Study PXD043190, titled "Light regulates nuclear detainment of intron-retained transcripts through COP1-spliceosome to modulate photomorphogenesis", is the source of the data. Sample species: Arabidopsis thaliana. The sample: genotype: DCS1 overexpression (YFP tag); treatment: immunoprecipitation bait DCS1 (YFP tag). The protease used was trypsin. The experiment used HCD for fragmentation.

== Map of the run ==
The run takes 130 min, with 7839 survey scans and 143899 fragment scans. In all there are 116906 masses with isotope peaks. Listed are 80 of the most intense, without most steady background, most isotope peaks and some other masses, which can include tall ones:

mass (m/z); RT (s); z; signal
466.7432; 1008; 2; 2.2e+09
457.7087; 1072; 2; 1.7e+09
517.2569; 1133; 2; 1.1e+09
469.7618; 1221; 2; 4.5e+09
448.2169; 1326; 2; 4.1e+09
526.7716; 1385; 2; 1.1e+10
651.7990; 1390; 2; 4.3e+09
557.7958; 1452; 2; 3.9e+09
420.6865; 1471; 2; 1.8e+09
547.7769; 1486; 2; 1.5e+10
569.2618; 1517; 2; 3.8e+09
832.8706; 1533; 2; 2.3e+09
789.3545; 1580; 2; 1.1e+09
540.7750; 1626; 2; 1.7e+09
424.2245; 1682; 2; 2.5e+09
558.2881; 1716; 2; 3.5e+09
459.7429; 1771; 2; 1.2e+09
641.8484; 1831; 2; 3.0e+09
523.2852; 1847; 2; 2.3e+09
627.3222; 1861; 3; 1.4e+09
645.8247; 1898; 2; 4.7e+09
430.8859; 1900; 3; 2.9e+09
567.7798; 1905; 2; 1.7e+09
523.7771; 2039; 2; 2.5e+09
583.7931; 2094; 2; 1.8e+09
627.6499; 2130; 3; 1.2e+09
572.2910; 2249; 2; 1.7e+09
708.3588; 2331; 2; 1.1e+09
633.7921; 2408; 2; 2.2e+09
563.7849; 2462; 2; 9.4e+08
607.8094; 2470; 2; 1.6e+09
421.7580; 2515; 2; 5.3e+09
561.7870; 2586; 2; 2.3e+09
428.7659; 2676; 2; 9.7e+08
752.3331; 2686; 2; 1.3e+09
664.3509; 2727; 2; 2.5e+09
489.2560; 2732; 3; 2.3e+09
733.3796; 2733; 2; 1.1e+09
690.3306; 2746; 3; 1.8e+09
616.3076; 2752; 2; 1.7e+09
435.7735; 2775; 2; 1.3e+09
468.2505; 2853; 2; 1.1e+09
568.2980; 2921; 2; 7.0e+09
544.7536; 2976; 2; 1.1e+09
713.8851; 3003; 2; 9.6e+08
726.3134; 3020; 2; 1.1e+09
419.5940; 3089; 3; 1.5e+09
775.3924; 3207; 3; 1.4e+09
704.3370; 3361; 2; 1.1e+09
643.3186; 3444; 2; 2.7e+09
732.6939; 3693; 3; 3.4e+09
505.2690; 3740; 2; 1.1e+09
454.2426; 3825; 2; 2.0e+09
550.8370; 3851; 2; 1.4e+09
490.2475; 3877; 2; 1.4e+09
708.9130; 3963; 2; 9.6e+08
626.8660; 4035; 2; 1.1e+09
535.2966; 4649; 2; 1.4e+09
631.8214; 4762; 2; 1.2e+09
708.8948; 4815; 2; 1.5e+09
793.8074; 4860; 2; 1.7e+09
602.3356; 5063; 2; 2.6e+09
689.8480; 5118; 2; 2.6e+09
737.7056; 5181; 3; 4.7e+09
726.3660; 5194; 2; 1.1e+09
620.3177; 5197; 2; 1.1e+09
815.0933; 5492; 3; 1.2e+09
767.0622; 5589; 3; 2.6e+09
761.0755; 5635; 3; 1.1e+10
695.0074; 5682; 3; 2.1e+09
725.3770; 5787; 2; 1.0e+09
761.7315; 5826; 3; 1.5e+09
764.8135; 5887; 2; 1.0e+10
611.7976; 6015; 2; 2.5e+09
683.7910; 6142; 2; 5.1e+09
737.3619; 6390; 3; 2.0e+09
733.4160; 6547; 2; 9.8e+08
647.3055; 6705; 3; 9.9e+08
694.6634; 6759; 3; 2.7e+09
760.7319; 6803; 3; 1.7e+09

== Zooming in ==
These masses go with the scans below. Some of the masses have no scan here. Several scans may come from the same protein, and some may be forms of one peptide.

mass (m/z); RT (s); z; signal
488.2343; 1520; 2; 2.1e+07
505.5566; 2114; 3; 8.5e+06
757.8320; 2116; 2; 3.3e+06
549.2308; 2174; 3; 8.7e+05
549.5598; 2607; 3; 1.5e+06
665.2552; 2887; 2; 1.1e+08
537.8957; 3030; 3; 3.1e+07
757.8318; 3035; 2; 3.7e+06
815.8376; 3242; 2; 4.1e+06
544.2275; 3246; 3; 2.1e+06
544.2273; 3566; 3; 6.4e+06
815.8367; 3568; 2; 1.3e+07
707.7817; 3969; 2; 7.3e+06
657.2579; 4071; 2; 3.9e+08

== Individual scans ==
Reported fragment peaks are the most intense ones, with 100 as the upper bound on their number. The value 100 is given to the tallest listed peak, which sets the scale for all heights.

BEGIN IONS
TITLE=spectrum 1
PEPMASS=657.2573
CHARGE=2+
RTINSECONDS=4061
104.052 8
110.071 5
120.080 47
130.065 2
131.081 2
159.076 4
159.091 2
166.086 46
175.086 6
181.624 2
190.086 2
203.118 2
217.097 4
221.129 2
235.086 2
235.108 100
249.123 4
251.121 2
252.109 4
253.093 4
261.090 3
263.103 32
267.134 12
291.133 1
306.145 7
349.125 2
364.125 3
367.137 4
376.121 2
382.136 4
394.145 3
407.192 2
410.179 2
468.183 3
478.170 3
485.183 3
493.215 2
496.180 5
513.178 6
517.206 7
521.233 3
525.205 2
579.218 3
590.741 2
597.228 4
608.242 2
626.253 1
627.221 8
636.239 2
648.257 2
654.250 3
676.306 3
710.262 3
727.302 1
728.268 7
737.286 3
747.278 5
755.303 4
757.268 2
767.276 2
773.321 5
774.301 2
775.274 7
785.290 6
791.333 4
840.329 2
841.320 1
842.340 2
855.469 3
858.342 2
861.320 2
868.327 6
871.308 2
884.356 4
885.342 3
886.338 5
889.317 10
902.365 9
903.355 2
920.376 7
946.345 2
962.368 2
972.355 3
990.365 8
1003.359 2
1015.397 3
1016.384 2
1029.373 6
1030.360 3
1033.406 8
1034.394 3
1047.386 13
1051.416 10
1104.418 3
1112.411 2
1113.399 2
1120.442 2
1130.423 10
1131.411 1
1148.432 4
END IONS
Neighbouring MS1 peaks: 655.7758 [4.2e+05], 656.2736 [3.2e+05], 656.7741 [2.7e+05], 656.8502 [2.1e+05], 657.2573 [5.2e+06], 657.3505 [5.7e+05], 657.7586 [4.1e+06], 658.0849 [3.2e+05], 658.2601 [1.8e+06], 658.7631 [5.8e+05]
Rank 1: DFMEDHNTGTF [confident]
Fragment annotation: 166.086 is y1+ +F | 267.134 is y2+ +T | 676.306 is y6+ | 791.333 is y7+ +D | 920.376 is y8+ +E | 1051.416 is y9+ +M | 263.103 is b2+ +DF | 394.145 is b3+ +M | 775.274 is b6+ +EDH | 889.317 is b7+ +N | 990.365 is b8+ +T | 1047.386 is b9+ +G | 1148.432 is b10+ +T | 249.123 is y2-H2O+ | 306.145 is y3-H2O+ | 407.192 is y4-H2O+ | 521.233 is y5-H2O+ | 773.321 is y7-H2O+ | 774.301 is y7-NH3+ | 902.365 is y8-H2O+ | 903.355 is y8-NH3+ | 1033.406 is y9-H2O+ | 1034.394 is y9-NH3+ | 517.206 is y9-H2O++ | 590.741 is y10-H2O++ | 757.268 is b6-H2O+ | 871.308 is b7-H2O+ | 972.355 is b8-H2O+ | 1029.373 is b9-H2O+ | 1030.360 is b9-NH3+ | 1130.423 is b10-H2O+ | 1131.411 is b10-NH3+ | 235.108 is a2+ | 747.278 is a6+ | 861.320 is a7+ | 962.368 is a8+ | 1120.442 is a10+ | 648.257 is prec-H2O++ | 131.081 is internal TG-CO | 159.076 is internal TG | 252.109 is internal HN | 253.093 is internal DH | 261.090 is internal ME | 364.125 is internal EDH-H2O | 367.137 is internal DHN | 376.121 is internal MED | 382.136 is internal EDH | 410.179 is internal HNTG | 468.183 is internal DHNT | 496.180 is internal EDHN | 513.178 is internal MEDH | 104.052 is imm. M | 110.071 is imm. H | 120.080 is imm. F

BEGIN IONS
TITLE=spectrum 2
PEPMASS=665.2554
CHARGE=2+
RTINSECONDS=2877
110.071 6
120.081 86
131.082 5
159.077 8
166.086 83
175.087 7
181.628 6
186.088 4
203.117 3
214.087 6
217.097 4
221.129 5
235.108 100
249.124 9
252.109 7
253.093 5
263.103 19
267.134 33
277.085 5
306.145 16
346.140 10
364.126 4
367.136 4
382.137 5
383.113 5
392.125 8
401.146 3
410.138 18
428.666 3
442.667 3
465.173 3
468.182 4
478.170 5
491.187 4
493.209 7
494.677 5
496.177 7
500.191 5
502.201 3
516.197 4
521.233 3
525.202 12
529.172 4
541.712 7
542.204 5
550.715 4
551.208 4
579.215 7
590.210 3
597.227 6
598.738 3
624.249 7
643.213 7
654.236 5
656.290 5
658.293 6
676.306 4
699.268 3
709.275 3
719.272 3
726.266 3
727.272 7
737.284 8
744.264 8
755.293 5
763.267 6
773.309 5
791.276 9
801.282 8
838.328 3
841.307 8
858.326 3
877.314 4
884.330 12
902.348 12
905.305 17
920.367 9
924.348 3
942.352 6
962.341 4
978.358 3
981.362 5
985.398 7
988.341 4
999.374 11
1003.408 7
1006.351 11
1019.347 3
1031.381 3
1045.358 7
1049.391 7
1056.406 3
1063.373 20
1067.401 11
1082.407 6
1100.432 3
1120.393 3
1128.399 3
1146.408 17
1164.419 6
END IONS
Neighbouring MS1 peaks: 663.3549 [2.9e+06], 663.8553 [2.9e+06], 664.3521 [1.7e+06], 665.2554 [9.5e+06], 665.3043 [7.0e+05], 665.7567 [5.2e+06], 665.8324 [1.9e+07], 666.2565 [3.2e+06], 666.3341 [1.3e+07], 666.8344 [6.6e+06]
Compared with scan 1, the neutral mass is about 16.00 Da heavier. The peaks in common include that scan's b2+, y1+, y2+, y6+ and y8+. Moved by the same mass: that scan's b3+ to 410.138, b6+ to 791.276, b7+ to 905.305, b8+ to 1006.351, b9+ to 1063.373.
Rank 1: DFM(ox)EDHNTGTF [confident]
Fragment annotation: 166.086 is y1+ +F | 267.134 is y2+ +T | 676.306 is y6+ | 920.367 is y8+ +ED | 1067.401 is y9+ +M(ox) | 263.103 is b2+ +DF | 410.138 is b3+ +M(ox) | 791.276 is b6+ +EDH | 905.305 is b7+ +N | 1006.351 is b8+ +T | 1063.373 is b9+ +G | 1164.419 is b10+ +T | 249.124 is y2-H2O+ | 306.145 is y3-H2O+ | 521.233 is y5-H2O+ | 658.293 is y6-H2O+ | 773.309 is y7-H2O+ | 902.348 is y8-H2O+ | 1003.408 is y9-CH4SO+ | 1049.391 is y9-H2O+ | 525.202 is y9-H2O++ | 598.738 is y10-H2O++ | 346.140 is b3-CH4SO+ | 392.125 is b3-H2O+ | 590.210 is b5-CH4SO+ | 727.272 is b6-CH4SO+ | 841.307 is b7-CH4SO+ | 942.352 is b8-CH4SO+ | 988.341 is b8-H2O+ | 494.677 is b8-H2O++ | 999.374 is b9-CH4SO+ | 1045.358 is b9-H2O+ | 1100.432 is b10-CH4SO+ | 1146.408 is b10-H2O+ | 235.108 is a2+ | 382.137 is a3+ | 763.267 is a6+ | 877.314 is a7+ | 978.358 is a8+ | 131.082 is internal TG-CO | 159.077 is internal TG | 252.109 is internal HN | 253.093 is internal DH | 277.085 is internal M(ox)E | 367.136 is internal DHN | 468.182 is internal DHNT | 496.177 is internal EDHN | 529.172 is internal M(ox)EDH | 110.071 is imm. H | 120.081 is imm. F

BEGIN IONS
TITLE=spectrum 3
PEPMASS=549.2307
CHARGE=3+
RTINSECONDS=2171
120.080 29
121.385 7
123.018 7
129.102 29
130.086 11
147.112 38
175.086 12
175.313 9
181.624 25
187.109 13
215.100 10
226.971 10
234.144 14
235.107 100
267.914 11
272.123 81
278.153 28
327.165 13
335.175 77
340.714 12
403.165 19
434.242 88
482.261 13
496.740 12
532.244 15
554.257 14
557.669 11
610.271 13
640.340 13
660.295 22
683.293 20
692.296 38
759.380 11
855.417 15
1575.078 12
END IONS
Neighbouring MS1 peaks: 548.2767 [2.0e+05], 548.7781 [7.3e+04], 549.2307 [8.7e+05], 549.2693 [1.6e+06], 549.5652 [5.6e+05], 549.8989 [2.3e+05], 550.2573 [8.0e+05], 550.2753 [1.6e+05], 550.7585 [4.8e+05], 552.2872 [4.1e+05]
Rank 1: DFM(ox)EDHNTGTFTSK [confident]
Fragment annotation: 147.112 is y1+ +K | 234.144 is y2+ +S | 482.261 is y4+ +FT | 640.340 is y6+ +GT | 855.417 is y8+ +NT | 496.740 is y9++ +H | 554.257 is y10++ +D | 692.296 is y12++ +M(ox)E | 129.102 is y1-H2O+ | 130.086 is y1-NH3+ | 610.271 is y11-NH3++ | 660.295 is y12-CH4SO++ | 683.293 is y12-H2O++ | 235.107 is a2+ | 120.080 is imm. F

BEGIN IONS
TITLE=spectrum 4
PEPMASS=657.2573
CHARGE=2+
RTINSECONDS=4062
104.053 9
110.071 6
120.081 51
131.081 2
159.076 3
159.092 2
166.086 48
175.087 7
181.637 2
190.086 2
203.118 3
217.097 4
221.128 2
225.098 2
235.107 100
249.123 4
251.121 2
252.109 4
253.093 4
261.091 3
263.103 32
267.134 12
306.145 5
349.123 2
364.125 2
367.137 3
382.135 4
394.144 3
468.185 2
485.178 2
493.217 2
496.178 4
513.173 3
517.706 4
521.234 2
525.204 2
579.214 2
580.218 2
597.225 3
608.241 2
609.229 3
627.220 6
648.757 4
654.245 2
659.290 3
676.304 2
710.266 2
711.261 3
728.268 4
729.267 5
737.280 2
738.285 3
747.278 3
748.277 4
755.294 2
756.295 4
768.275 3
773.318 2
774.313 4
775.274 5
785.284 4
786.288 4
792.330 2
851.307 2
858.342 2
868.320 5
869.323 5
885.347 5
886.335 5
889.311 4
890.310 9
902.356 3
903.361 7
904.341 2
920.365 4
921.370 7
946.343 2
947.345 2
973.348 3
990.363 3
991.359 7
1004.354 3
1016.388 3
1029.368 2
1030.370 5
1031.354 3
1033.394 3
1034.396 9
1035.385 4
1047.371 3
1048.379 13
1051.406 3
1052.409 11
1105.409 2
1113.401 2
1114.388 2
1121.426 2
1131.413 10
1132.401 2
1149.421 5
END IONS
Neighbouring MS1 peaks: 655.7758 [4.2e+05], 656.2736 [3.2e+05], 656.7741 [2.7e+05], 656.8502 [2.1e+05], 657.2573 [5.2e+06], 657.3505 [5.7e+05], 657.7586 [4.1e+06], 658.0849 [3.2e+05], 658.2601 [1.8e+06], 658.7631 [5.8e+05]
The same precursor as scan 1 and at about the same time. The peaks in common include that scan's b7+, b8+, b9+, y1+, y2+, y6+, y8+ and y9+.
Rank 1: DFMEDHNTGTF [confident]
Fragment annotation: 166.086 is y1+ +F | 267.134 is y2+ +T | 676.304 is y6+ | 920.365 is y8+ +ED | 1051.406 is y9+ +M | 263.103 is b2+ +DF | 394.144 is b3+ +M | 775.274 is b6+ +EDH | 889.311 is b7+ +N | 990.363 is b8+ +T | 1047.371 is b9+ +G | 249.123 is y2-H2O+ | 306.145 is y3-H2O+ | 521.234 is y5-H2O+ | 659.290 is y6-NH3+ | 773.318 is y7-H2O+ | 774.313 is y7-NH3+ | 902.356 is y8-H2O+ | 903.361 is y8-NH3+ | 1033.394 is y9-H2O+ | 1034.396 is y9-NH3+ | 517.706 is y9-NH3++ | 973.348 is b8-NH3+ | 1029.368 is b9-H2O+ | 1030.370 is b9-NH3+ | 1131.413 is b10-NH3+ | 235.107 is a2+ | 747.278 is a6+ | 648.757 is prec-NH3++ | 131.081 is internal TG-CO | 159.076 is internal TG | 225.098 is internal DH-CO | 252.109 is internal HN | 253.093 is internal DH | 261.091 is internal ME | 364.125 is internal EDH-H2O | 367.137 is internal DHN | 382.135 is internal EDH | 468.185 is internal DHNT | 496.178 is internal EDHN | 513.173 is internal MEDH | 104.053 is imm. M | 110.071 is imm. H | 120.081 is imm. F

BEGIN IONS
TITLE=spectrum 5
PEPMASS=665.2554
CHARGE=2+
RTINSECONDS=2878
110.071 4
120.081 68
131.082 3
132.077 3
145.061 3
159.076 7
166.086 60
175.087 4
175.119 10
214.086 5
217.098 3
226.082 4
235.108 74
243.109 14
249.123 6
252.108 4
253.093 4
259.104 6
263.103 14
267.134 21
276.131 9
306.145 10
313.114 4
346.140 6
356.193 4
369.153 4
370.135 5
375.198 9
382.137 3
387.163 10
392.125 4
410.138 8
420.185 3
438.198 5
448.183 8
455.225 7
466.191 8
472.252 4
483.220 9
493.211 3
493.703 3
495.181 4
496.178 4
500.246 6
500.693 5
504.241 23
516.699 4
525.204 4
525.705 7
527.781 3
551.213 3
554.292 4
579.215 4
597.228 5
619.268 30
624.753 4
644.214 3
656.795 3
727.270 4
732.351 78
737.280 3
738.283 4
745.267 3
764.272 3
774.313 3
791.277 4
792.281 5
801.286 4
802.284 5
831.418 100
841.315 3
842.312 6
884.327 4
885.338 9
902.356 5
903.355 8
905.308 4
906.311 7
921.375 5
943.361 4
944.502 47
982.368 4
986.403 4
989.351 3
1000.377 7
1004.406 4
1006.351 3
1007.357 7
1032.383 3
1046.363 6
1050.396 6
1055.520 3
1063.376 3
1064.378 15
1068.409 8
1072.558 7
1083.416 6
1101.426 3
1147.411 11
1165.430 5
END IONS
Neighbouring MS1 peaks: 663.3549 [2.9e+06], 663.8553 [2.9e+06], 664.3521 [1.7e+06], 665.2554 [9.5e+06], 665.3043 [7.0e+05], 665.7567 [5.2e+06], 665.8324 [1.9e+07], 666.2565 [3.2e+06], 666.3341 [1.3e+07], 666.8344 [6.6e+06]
The same precursor as scan 2 and at about the same time. Recurring here: that scan's b2+, b3+, b7+, b8+, b9+, y1+ and y2+.
Rank 1: DFM(ox)EDHNTGTF [confident]
Fragment annotation: 166.086 is y1+ +F | 267.134 is y2+ +T | 263.103 is b2+ +DF | 410.138 is b3+ +M(ox) | 905.308 is b7+ | 1006.351 is b8+ +T | 1063.376 is b9+ +G | 249.123 is y2-H2O+ | 306.145 is y3-H2O+ | 387.163 is y7-H2O++ | 902.356 is y8-H2O+ | 903.355 is y8-NH3+ | 525.204 is y9-H2O++ | 346.140 is b3-CH4SO+ | 392.125 is b3-H2O+ | 727.270 is b6-CH4SO+ | 841.315 is b7-CH4SO+ | 235.108 is a2+ | 382.137 is internal EDH | 496.178 is internal EDHN | 110.071 is imm. H | 120.081 is imm. F

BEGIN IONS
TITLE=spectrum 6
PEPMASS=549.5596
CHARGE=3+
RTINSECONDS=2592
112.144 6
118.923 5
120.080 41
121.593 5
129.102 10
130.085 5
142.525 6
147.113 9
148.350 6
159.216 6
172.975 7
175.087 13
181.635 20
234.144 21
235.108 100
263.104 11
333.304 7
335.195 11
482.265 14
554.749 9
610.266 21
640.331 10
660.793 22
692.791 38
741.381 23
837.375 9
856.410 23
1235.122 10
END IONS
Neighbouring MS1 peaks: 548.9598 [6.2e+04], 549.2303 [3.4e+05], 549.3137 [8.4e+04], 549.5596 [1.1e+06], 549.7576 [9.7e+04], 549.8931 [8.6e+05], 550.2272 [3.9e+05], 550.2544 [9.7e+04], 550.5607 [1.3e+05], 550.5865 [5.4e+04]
Against scan 3, the neutral mass is about 0.99 Da heavier. The peaks in common include scan 3's y1+, y2+, y4+ and y6+. Shifted by that mass, divided by the ion's charge: scan 3's y8+ to 856.410, y10++ to 554.749, y12++ to 692.791.
Rank 1: DFM(ox)EDHN(deam)TGTFTSK [confident]
Fragment annotation: 147.113 is y1+ +K | 234.144 is y2+ +S | 335.195 is y3+ +T | 482.265 is y4+ +F | 640.331 is y6+ +GT | 741.381 is y7+ +T | 856.410 is y8+ +N(deam) | 554.749 is y10++ +DH | 692.791 is y12++ +M(ox)E | 263.104 is b2+ +DF | 129.102 is y1-H2O+ | 130.085 is y1-NH3+ | 610.266 is y11-H2O++ | 660.793 is y12-CH4SO++ | 235.108 is a2+ | 120.080 is imm. F

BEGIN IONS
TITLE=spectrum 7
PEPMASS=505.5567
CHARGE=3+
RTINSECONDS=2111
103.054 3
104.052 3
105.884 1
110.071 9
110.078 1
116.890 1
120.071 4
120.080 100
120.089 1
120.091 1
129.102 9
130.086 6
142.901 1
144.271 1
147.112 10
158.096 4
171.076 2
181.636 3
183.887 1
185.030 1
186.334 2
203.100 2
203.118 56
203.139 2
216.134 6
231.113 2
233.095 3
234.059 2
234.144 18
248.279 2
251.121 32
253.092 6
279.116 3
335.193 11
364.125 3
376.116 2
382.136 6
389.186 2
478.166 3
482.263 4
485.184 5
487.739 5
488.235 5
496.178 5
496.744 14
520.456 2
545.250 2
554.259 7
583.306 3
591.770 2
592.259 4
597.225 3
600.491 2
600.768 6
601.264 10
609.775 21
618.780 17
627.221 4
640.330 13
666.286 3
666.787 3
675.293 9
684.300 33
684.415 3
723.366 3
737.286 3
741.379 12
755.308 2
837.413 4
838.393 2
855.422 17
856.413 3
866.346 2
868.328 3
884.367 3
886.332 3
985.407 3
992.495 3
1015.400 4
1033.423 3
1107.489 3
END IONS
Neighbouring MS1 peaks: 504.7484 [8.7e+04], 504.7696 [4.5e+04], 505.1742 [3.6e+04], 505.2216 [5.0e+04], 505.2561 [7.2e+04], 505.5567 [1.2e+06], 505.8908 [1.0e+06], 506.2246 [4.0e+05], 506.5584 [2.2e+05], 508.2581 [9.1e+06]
Compared with scan 3, this peptide measures about 131.02 Da lighter. Recurring here: that scan's y1+, y2+, y4+, y6+, y8+, y9++ and y10++.
Rank 1: FMEDHNTGTFTSK [confident]
Fragment annotation: 147.112 is y1+ +K | 234.144 is y2+ +S | 335.193 is y3+ +T | 482.263 is y4+ +F | 583.306 is y5+ +T | 640.330 is y6+ +G | 741.379 is y7+ +T | 855.422 is y8+ +N | 992.495 is y9+ +H | 496.744 is y9++ | 554.259 is y10++ +D | 618.780 is y11++ +E | 684.300 is y12++ +M | 279.116 is b2+ +FM | 1033.423 is b9+ | 129.102 is y1-H2O+ | 130.086 is y1-NH3+ | 216.134 is y2-H2O+ | 723.366 is y7-H2O+ | 837.413 is y8-H2O+ | 838.393 is y8-NH3+ | 487.739 is y9-H2O++ | 488.235 is y9-NH3++ | 545.250 is y10-H2O++ | 609.775 is y11-H2O++ | 675.293 is y12-H2O++ | 1015.400 is b9-H2O+ | 251.121 is a2+ | 253.092 is internal DH | 364.125 is internal EDH-H2O | 376.116 is internal MED | 382.136 is internal EDH | 496.178 is internal EDHN | 104.052 is imm. M | 110.071 is imm. H | 120.080 is imm. F

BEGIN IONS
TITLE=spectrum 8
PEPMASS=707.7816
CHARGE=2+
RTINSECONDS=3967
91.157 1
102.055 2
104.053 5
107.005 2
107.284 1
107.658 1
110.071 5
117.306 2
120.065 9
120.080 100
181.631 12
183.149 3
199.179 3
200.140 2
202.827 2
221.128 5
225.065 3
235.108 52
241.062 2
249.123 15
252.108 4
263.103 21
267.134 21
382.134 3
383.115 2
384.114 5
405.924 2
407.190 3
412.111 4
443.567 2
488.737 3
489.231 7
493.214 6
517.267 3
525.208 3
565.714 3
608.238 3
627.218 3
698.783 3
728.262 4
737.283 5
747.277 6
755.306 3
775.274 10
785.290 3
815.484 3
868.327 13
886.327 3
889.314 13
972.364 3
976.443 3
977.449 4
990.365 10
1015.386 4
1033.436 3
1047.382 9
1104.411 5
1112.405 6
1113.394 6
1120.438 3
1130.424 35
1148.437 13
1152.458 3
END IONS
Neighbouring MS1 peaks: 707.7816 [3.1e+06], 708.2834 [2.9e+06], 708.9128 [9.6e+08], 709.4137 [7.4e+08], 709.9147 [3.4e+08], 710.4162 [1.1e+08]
Against scan 1, this peptide measures about 101.05 Da heavier. Recurring here: that scan's b2+, b6+, b7+, b8+, b9+ and b10+. Shifted by that mass: that scan's y1+ to 267.134 (y2+ here), y9+ to 1152.458 (y10+ here).
Rank 1: DFMEDHNTGTFT [confident]
Fragment annotation: 120.065 is y1+ +T | 267.134 is y2+ +F | 1152.458 is y10+ | 263.103 is b2+ +DF | 775.274 is b6+ | 889.314 is b7+ +N | 990.365 is b8+ +T | 1047.382 is b9+ +G | 1148.437 is b10+ +T | 102.055 is y1-H2O+ | 249.123 is y2-H2O+ | 407.190 is y4-H2O+ | 972.364 is b8-H2O+ | 1130.424 is b10-H2O+ | 565.714 is b10-H2O++ | 235.108 is a2+ | 747.277 is a6+ | 1120.438 is a10+ | 698.783 is prec-H2O++ | 252.108 is internal HN | 382.134 is internal EDH | 104.053 is imm. M | 110.071 is imm. H | 120.080 is imm. F

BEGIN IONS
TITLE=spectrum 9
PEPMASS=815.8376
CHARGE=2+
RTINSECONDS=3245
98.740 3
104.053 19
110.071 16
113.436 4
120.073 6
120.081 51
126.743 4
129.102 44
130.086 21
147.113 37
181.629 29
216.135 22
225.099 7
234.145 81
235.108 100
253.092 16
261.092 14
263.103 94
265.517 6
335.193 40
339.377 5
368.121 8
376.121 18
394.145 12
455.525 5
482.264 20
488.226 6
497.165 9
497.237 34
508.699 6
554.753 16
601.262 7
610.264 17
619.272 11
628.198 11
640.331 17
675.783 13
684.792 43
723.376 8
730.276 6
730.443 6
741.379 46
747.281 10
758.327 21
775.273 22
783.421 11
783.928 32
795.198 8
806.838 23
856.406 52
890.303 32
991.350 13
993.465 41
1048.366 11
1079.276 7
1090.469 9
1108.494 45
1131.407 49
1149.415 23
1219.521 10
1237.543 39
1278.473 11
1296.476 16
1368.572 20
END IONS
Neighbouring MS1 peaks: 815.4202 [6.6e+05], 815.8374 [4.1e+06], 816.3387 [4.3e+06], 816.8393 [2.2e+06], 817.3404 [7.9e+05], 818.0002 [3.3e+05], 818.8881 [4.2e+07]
Against scan 6, this peptide measures about 16.00 Da lighter. Shared peaks include that scan's y1+, y2+, y3+, y4+, y6+, y7+, y8+ and y10++. Moved by the same mass, divided by the ion's charge: that scan's y12++ to 684.792.
Rank 1: DFMEDHN(deam)TGTFTSK [confident]
Fragment annotation: 147.113 is y1+ +K | 234.145 is y2+ +S | 335.193 is y3+ +T | 482.264 is y4+ +F | 640.331 is y6+ +GT | 741.379 is y7+ +T | 856.406 is y8+ +N(deam) | 993.465 is y9+ +H | 497.237 is y9++ | 1108.494 is y10+ +D | 554.753 is y10++ | 1237.543 is y11+ +E | 619.272 is y11++ | 1368.572 is y12+ +M | 684.792 is y12++ | 758.327 is y13++ +F | 263.103 is b2+ +DF | 394.145 is b3+ +M | 775.273 is b6+ +EDH | 890.303 is b7+ +N(deam) | 991.350 is b8+ +T | 1048.366 is b9+ +G | 1149.415 is b10+ +T | 1296.476 is b11+ +F | 129.102 is y1-H2O+ | 130.086 is y1-NH3+ | 216.135 is y2-H2O+ | 723.376 is y7-H2O+ | 488.226 is y9-H2O++ | 1090.469 is y10-H2O+ | 1219.521 is y11-H2O+ | 610.264 is y11-H2O++ | 675.783 is y12-H2O++ | 1131.407 is b10-H2O+ | 1278.473 is b11-H2O+ | 235.108 is a2+ | 747.281 is a6+ | 806.838 is prec-H2O++ | 225.099 is internal DH-CO | 253.092 is internal DH | 261.092 is internal ME | 368.121 is internal DHN(deam) | 497.165 is internal EDHN(deam) | 104.053 is imm. M | 110.071 is imm. H | 120.081 is imm. F

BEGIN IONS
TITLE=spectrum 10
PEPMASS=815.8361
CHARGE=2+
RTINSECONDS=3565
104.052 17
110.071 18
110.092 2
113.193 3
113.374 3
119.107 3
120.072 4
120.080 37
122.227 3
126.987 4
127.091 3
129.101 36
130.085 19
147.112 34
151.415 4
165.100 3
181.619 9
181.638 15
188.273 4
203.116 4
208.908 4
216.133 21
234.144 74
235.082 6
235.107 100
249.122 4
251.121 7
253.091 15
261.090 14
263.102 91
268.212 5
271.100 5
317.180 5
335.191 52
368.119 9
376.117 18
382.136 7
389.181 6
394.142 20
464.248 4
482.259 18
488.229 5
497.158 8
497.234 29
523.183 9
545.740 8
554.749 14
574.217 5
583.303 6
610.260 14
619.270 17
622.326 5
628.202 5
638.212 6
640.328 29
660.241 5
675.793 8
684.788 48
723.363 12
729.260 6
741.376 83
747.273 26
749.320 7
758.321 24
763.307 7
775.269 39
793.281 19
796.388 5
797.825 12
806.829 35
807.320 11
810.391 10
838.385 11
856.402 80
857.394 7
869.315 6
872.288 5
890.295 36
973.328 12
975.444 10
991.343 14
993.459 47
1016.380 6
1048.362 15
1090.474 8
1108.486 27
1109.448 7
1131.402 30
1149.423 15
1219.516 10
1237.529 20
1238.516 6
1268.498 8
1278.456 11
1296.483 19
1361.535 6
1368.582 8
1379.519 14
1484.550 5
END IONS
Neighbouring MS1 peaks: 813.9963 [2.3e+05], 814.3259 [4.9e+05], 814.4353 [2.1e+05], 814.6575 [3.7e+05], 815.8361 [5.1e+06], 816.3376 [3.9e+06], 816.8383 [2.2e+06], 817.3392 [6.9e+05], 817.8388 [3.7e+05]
Same precursor as scan 9, but 5 min later. Shared peaks include that scan's y9+, y9++, y10+, y10++, y11+, y11++, y12++ and y13++.
Rank 1: DFMEDHN(deam)TGTFTSK [confident]
Fragment annotation: 147.112 is y1+ +K | 234.144 is y2+ +S | 335.191 is y3+ +T | 482.259 is y4+ +F | 583.303 is y5+ +T | 640.328 is y6+ +G | 741.376 is y7+ +T | 856.402 is y8+ +N(deam) | 993.459 is y9+ +H | 497.234 is y9++ | 1108.486 is y10+ +D | 554.749 is y10++ | 1237.529 is y11+ +E | 619.270 is y11++ | 684.788 is y12++ +M | 758.321 is y13++ +F | 263.102 is b2+ +DF | 394.142 is b3+ +M | 523.183 is b4+ +E | 638.212 is b5+ +D | 775.269 is b6+ +H | 890.295 is b7+ +N(deam) | 991.343 is b8+ +T | 1048.362 is b9+ +G | 1296.483 is b11+ +TF | 1484.550 is b13+ +TS | 129.101 is y1-H2O+ | 130.085 is y1-NH3+ | 216.133 is y2-H2O+ | 317.180 is y3-H2O+ | 464.248 is y4-H2O+ | 723.363 is y7-H2O+ | 838.385 is y8-H2O+ | 975.444 is y9-H2O+ | 488.229 is y9-H2O++ | 1090.474 is y10-H2O+ | 545.740 is y10-H2O++ | 1219.516 is y11-H2O+ | 610.260 is y11-H2O++ | 749.320 is y13-H2O++ | 872.288 is b7-H2O+ | 973.328 is b8-H2O+ | 1131.402 is b10-H2O+ | 1379.519 is b12-H2O+ | 235.107 is a2+ | 747.273 is a6+ | 806.829 is prec-H2O++ | 807.320 is prec-NH3++ | 249.122 is internal TF | 253.091 is internal DH | 261.090 is internal ME | 368.119 is internal DHN(deam) | 376.117 is internal MED | 382.136 is internal EDH | 497.158 is internal EDHN(deam) | 104.052 is imm. M | 110.071 is imm. H | 120.080 is imm. F

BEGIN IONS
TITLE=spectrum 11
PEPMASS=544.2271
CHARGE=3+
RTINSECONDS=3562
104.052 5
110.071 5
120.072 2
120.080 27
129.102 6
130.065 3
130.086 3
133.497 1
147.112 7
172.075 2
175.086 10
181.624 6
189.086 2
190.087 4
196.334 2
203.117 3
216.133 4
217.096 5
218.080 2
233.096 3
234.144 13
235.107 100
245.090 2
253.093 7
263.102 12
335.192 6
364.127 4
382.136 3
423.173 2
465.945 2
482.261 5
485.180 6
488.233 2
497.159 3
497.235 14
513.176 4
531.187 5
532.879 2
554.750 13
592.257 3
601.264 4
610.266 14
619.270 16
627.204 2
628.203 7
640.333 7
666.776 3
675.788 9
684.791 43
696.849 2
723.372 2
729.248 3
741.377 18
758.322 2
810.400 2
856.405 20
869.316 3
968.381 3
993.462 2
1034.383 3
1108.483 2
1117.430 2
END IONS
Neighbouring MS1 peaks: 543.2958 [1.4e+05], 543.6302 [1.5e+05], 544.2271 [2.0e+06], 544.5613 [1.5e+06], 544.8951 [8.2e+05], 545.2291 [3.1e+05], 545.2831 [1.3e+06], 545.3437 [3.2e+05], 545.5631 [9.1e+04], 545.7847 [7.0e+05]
The same neutral mass as scan 9, in a different charge state, but 5 min later. Recurring here: that scan's y8+, y9+, y9++, y10+, y10++, y11++, y12++ and y13++.
Rank 1: DFMEDHN(deam)TGTFTSK [confident]
Fragment annotation: 147.112 is y1+ +K | 234.144 is y2+ +S | 335.192 is y3+ +T | 482.261 is y4+ +F | 640.333 is y6+ +GT | 741.377 is y7+ +T | 856.405 is y8+ +N(deam) | 993.462 is y9+ +H | 497.235 is y9++ | 1108.483 is y10+ +D | 554.750 is y10++ | 619.270 is y11++ +E | 684.791 is y12++ +M | 758.322 is y13++ +F | 263.102 is b2+ +DF | 129.102 is y1-H2O+ | 130.086 is y1-NH3+ | 216.133 is y2-H2O+ | 723.372 is y7-H2O+ | 488.233 is y9-H2O++ | 610.266 is y11-H2O++ | 675.788 is y12-H2O++ | 245.090 is b2-H2O+ | 235.107 is a2+ | 189.086 is internal TS | 253.093 is internal DH | 364.127 is internal EDH-H2O | 382.136 is internal EDH | 497.159 is internal EDHN(deam) | 513.176 is internal MEDH | 104.052 is imm. M | 110.071 is imm. H | 120.080 is imm. F

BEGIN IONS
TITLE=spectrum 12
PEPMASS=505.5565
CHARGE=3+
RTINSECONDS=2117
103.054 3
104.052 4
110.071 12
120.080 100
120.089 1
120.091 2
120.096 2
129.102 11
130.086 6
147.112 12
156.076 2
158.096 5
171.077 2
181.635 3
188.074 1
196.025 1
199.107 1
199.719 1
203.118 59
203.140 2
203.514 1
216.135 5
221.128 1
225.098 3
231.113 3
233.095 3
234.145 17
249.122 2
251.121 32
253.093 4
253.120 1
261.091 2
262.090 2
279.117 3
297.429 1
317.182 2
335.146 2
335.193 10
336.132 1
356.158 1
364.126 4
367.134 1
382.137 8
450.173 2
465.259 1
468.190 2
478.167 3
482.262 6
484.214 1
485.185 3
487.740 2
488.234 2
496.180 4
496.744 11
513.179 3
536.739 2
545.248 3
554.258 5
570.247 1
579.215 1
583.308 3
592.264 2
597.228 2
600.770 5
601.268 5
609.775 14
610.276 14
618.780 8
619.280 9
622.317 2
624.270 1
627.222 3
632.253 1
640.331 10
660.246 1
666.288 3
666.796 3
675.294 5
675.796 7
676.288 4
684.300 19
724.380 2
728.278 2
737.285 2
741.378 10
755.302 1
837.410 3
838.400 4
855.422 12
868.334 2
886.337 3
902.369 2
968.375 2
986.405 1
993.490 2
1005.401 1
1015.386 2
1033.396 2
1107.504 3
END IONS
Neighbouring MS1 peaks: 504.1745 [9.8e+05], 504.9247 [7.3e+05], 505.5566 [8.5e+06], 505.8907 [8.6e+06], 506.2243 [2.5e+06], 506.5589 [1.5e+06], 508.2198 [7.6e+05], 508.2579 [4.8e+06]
Same precursor as scan 7 and at about the same time. Shared peaks include that scan's y5+, y6+, y7+, y8+, y9++, y10++, y11++ and y12++.
Rank 1: FMEDHNTGTFTSK [confident]
Fragment annotation: 147.112 is y1+ +K | 234.145 is y2+ +S | 335.193 is y3+ +T | 482.262 is y4+ +F | 583.308 is y5+ +T | 640.331 is y6+ +G | 741.378 is y7+ +T | 855.422 is y8+ +N | 496.744 is y9++ +H | 1107.504 is y10+ +D | 554.258 is y10++ | 618.780 is y11++ +E | 684.300 is y12++ +M | 279.117 is b2+ +FM | 660.246 is b5+ +EDH | 1033.396 is b9+ | 129.102 is y1-H2O+ | 130.086 is y1-NH3+ | 216.135 is y2-H2O+ | 317.182 is y3-H2O+ | 622.317 is y6-H2O+ | 837.410 is y8-H2O+ | 838.400 is y8-NH3+ | 487.740 is y9-H2O++ | 488.234 is y9-NH3++ | 545.248 is y10-H2O++ | 609.775 is y11-H2O++ | 675.294 is y12-H2O++ | 251.121 is a2+ | 632.253 is a5+ | 221.128 is internal TF-CO | 225.098 is internal DH-CO | 231.113 is internal TF-H2O | 233.095 is internal ME-CO | 249.122 is internal TF | 253.093 is internal DH | 261.091 is internal ME | 364.126 is internal EDH-H2O | 367.134 is internal DHN | 382.137 is internal EDH | 496.180 is internal EDHN | 513.179 is internal MEDH | 104.052 is imm. M | 110.071 is imm. H | 120.080 is imm. F | 610.276 is y11-H2O++ iso1 | 619.280 is y11++ iso1 | 675.796 is y12-H2O++ iso1

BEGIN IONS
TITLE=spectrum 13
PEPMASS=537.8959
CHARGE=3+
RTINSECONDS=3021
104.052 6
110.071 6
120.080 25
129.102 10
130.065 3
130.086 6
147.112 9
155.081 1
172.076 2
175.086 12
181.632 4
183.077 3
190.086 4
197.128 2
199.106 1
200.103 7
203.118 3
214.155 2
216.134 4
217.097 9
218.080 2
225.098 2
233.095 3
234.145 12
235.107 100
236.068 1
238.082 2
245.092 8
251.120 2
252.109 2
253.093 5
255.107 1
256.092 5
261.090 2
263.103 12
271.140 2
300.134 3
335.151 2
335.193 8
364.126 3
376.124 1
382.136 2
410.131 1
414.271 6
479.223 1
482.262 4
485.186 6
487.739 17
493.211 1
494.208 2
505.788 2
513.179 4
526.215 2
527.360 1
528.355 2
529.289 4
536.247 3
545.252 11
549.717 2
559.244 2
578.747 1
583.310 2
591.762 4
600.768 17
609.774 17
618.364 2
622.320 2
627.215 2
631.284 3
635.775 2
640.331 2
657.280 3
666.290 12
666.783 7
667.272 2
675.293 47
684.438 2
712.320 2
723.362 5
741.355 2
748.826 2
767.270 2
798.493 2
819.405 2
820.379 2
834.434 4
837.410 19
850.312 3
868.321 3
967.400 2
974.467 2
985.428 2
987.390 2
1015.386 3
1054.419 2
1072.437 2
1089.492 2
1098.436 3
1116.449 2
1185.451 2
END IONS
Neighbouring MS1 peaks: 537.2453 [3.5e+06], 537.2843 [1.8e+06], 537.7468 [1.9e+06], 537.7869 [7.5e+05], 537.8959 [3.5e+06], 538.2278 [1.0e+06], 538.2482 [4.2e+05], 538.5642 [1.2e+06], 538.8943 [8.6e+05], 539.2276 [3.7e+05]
Compared with scan 10, this peptide measures about 18.99 Da lighter. Shared peaks include scan 10's b2+, y1+, y2+, y3+, y4+, y5+ and y6+. Shifted by that mass, divided by the ion's charge: that scan's y8+ to 837.410, y9+ to 974.467, y9++ to 487.739, y10+ to 1089.492, y10++ to 545.252.
Rank 1: DFMEDHNT(-h2o)GTFTSK [fairly confident]
Fragment annotation: 147.112 is y1+ +K | 234.145 is y2+ +S | 335.193 is y3+ +T | 482.262 is y4+ +F | 583.310 is y5+ +T | 640.331 is y6+ +G | 723.362 is y7+ +T(-h2o) | 837.410 is y8+ +N | 974.467 is y9+ +H | 487.739 is y9++ | 1089.492 is y10+ +D | 545.252 is y10++ | 609.774 is y11++ +E | 675.293 is y12++ +M | 748.826 is y13++ +F | 263.103 is b2+ +DF | 129.102 is y1-H2O+ | 130.086 is y1-NH3+ | 216.134 is y2-H2O+ | 622.320 is y6-H2O+ | 819.405 is y8-H2O+ | 820.379 is y8-NH3+ | 479.223 is y9-NH3++ | 536.247 is y10-H2O++ | 600.768 is y11-H2O++ | 666.290 is y12-H2O++ | 666.783 is y12-NH3++ | 245.092 is b2-H2O+ | 235.107 is a2+ | 225.098 is internal DH-CO | 233.095 is internal ME-CO | 252.109 is internal HN | 253.093 is internal DH | 255.107 is internal NT(-h2o)G | 261.090 is internal ME | 364.126 is internal EDH-H2O | 382.136 is internal EDH | 513.179 is internal MEDH | 104.052 is imm. M | 110.071 is imm. H | 120.080 is imm. F

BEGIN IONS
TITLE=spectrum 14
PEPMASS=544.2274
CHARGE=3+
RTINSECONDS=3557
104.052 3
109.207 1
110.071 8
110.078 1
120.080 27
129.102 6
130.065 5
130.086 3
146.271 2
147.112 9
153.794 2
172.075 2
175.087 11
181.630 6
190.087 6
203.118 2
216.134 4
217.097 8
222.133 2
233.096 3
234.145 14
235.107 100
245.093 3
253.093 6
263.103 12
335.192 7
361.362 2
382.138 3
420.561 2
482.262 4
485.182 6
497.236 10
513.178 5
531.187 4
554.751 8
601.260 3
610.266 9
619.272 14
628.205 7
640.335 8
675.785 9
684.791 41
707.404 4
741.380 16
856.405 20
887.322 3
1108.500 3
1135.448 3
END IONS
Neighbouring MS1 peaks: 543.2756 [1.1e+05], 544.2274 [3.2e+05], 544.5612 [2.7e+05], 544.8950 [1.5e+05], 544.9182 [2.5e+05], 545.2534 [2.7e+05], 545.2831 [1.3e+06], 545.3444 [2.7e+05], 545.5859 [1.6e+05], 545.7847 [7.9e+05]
The same neutral mass as scan 9, at another charge, but 5 min later. Recurring here: that scan's y6+, y7+, y8+, y9++, y10+, y10++, y11++ and y12++.
Rank 1: DFMEDHN(deam)TGTFTSK [confident]
Fragment annotation: 147.112 is y1+ +K | 234.145 is y2+ +S | 335.192 is y3+ +T | 482.262 is y4+ +F | 640.335 is y6+ +GT | 741.380 is y7+ +T | 856.405 is y8+ +N(deam) | 497.236 is y9++ +H | 1108.500 is y10+ +D | 554.751 is y10++ | 619.272 is y11++ +E | 684.791 is y12++ +M | 263.103 is b2+ +DF | 129.102 is y1-H2O+ | 130.086 is y1-NH3+ | 216.134 is y2-H2O+ | 610.266 is y11-H2O++ | 675.785 is y12-H2O++ | 245.093 is b2-H2O+ | 235.107 is a2+ | 253.093 is internal DH | 382.138 is internal EDH | 513.178 is internal MEDH | 104.052 is imm. M | 110.071 is imm. H | 120.080 is imm. F

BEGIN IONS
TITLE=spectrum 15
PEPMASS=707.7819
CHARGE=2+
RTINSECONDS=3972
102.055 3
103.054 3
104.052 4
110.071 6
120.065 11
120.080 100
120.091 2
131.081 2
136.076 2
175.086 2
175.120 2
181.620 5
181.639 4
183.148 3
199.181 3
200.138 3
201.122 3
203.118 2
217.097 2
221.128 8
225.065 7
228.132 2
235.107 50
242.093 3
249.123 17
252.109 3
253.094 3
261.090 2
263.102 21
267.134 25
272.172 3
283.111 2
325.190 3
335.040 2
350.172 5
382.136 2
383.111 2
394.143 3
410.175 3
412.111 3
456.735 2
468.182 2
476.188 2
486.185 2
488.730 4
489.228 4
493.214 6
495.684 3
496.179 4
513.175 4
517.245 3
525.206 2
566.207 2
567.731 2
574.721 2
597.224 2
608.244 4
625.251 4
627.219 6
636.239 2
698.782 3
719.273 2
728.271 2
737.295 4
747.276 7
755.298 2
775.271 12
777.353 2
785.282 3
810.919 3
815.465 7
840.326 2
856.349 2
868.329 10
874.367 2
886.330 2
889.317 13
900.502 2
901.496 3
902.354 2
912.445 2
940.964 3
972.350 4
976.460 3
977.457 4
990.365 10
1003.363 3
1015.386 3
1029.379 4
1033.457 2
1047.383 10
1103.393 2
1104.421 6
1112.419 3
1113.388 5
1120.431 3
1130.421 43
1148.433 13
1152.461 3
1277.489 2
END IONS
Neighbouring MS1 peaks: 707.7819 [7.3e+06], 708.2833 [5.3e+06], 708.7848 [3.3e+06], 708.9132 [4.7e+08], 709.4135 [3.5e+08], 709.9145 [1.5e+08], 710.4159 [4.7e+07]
Same precursor as scan 8 and at about the same time. The peaks in common include that scan's b6+, b7+, b8+, b9+, b10+, y1+, y2+ and y10+.
Rank 1: DFMEDHNTGTFT [confident]
Fragment annotation: 120.065 is y1+ +T | 267.134 is y2+ +F | 777.353 is y7+ | 1152.461 is y10+ +MED | 263.102 is b2+ +DF | 394.143 is b3+ +M | 775.271 is b6+ +EDH | 889.317 is b7+ +N | 990.365 is b8+ +T | 495.684 is b8++ | 1047.383 is b9+ +G | 1148.433 is b10+ +T | 574.721 is b10++ | 102.055 is y1-H2O+ | 249.123 is y2-H2O+ | 350.172 is y3-H2O+ | 874.367 is y8-H2O+ | 567.731 is y10-H2O++ | 972.350 is b8-H2O+ | 1029.379 is b9-H2O+ | 1130.421 is b10-H2O+ | 566.207 is b10-NH3++ | 1277.489 is b11-H2O+ | 235.107 is a2+ | 747.276 is a6+ | 1120.431 is a10+ | 698.782 is prec-H2O++ | 252.109 is internal HN | 253.094 is internal DH | 261.090 is internal ME | 382.136 is internal EDH | 410.175 is internal HNTG | 468.182 is internal DHNT | 496.179 is internal EDHN | 513.175 is internal MEDH | 104.052 is imm. M | 110.071 is imm. H | 120.080 is imm. F

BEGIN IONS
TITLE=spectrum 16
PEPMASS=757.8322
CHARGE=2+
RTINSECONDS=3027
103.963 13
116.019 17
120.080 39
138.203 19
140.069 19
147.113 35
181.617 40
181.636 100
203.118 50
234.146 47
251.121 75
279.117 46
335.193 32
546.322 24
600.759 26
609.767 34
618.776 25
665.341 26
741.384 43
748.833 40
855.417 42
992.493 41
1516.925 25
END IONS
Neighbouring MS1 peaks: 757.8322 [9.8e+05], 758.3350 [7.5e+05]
Same neutral mass as scan 7, at another charge, but 15 min later. Recurring here: that scan's b2+, y1+, y2+, y3+, y7+, y8+, y9+ and y11++.
Rank 1: FMEDHNTGTFTSK [confident]
Fragment annotation: 147.113 is y1+ +K | 234.146 is y2+ +S | 335.193 is y3+ +T | 741.384 is y7+ | 855.417 is y8+ +N | 992.493 is y9+ +H | 618.776 is y11++ +ED | 279.117 is b2+ +FM | 609.767 is y11-H2O++ | 251.121 is a2+ | 748.833 is prec-H2O++ | 120.080 is imm. F

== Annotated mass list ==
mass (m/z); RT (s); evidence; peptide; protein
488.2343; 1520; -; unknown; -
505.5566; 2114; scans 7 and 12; FMEDHNTGTFTSK; MGN6.19
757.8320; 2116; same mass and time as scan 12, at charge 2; FMEDHNTGTFTSK; MGN6.19
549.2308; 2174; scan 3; DFM(ox)EDHNTGTFTSK; MGN6.19
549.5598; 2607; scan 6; DFM(ox)EDHN(deam)TGTFTSK; MGN6.19
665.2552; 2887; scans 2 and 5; DFM(ox)EDHNTGTF; MGN6.19
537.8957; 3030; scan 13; DFMEDHNT(-h2o)GTFTSK; MGN6.19
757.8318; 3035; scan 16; FMEDHNTGTFTSK; MGN6.19
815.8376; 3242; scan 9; DFMEDHN(deam)TGTFTSK; MGN6.19
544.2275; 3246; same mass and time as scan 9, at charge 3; DFMEDHN(deam)TGTFTSK; MGN6.19
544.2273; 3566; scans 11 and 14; DFMEDHN(deam)TGTFTSK; MGN6.19
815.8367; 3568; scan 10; DFMEDHN(deam)TGTFTSK; MGN6.19
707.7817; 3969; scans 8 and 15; DFMEDHNTGTFT; MGN6.19
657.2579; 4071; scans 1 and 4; DFMEDHNTGTF; MGN6.19

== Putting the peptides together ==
- Scans 1, 2, 3, 4, 5, 6, 7, 8, 9, 10, 11, 12, 13, 14, 15 and 16: 4 peptides of Nucleic acid-binding protein (MGN6.19, F4JXC2). These scans cover residues 234-247 of its 351 residues.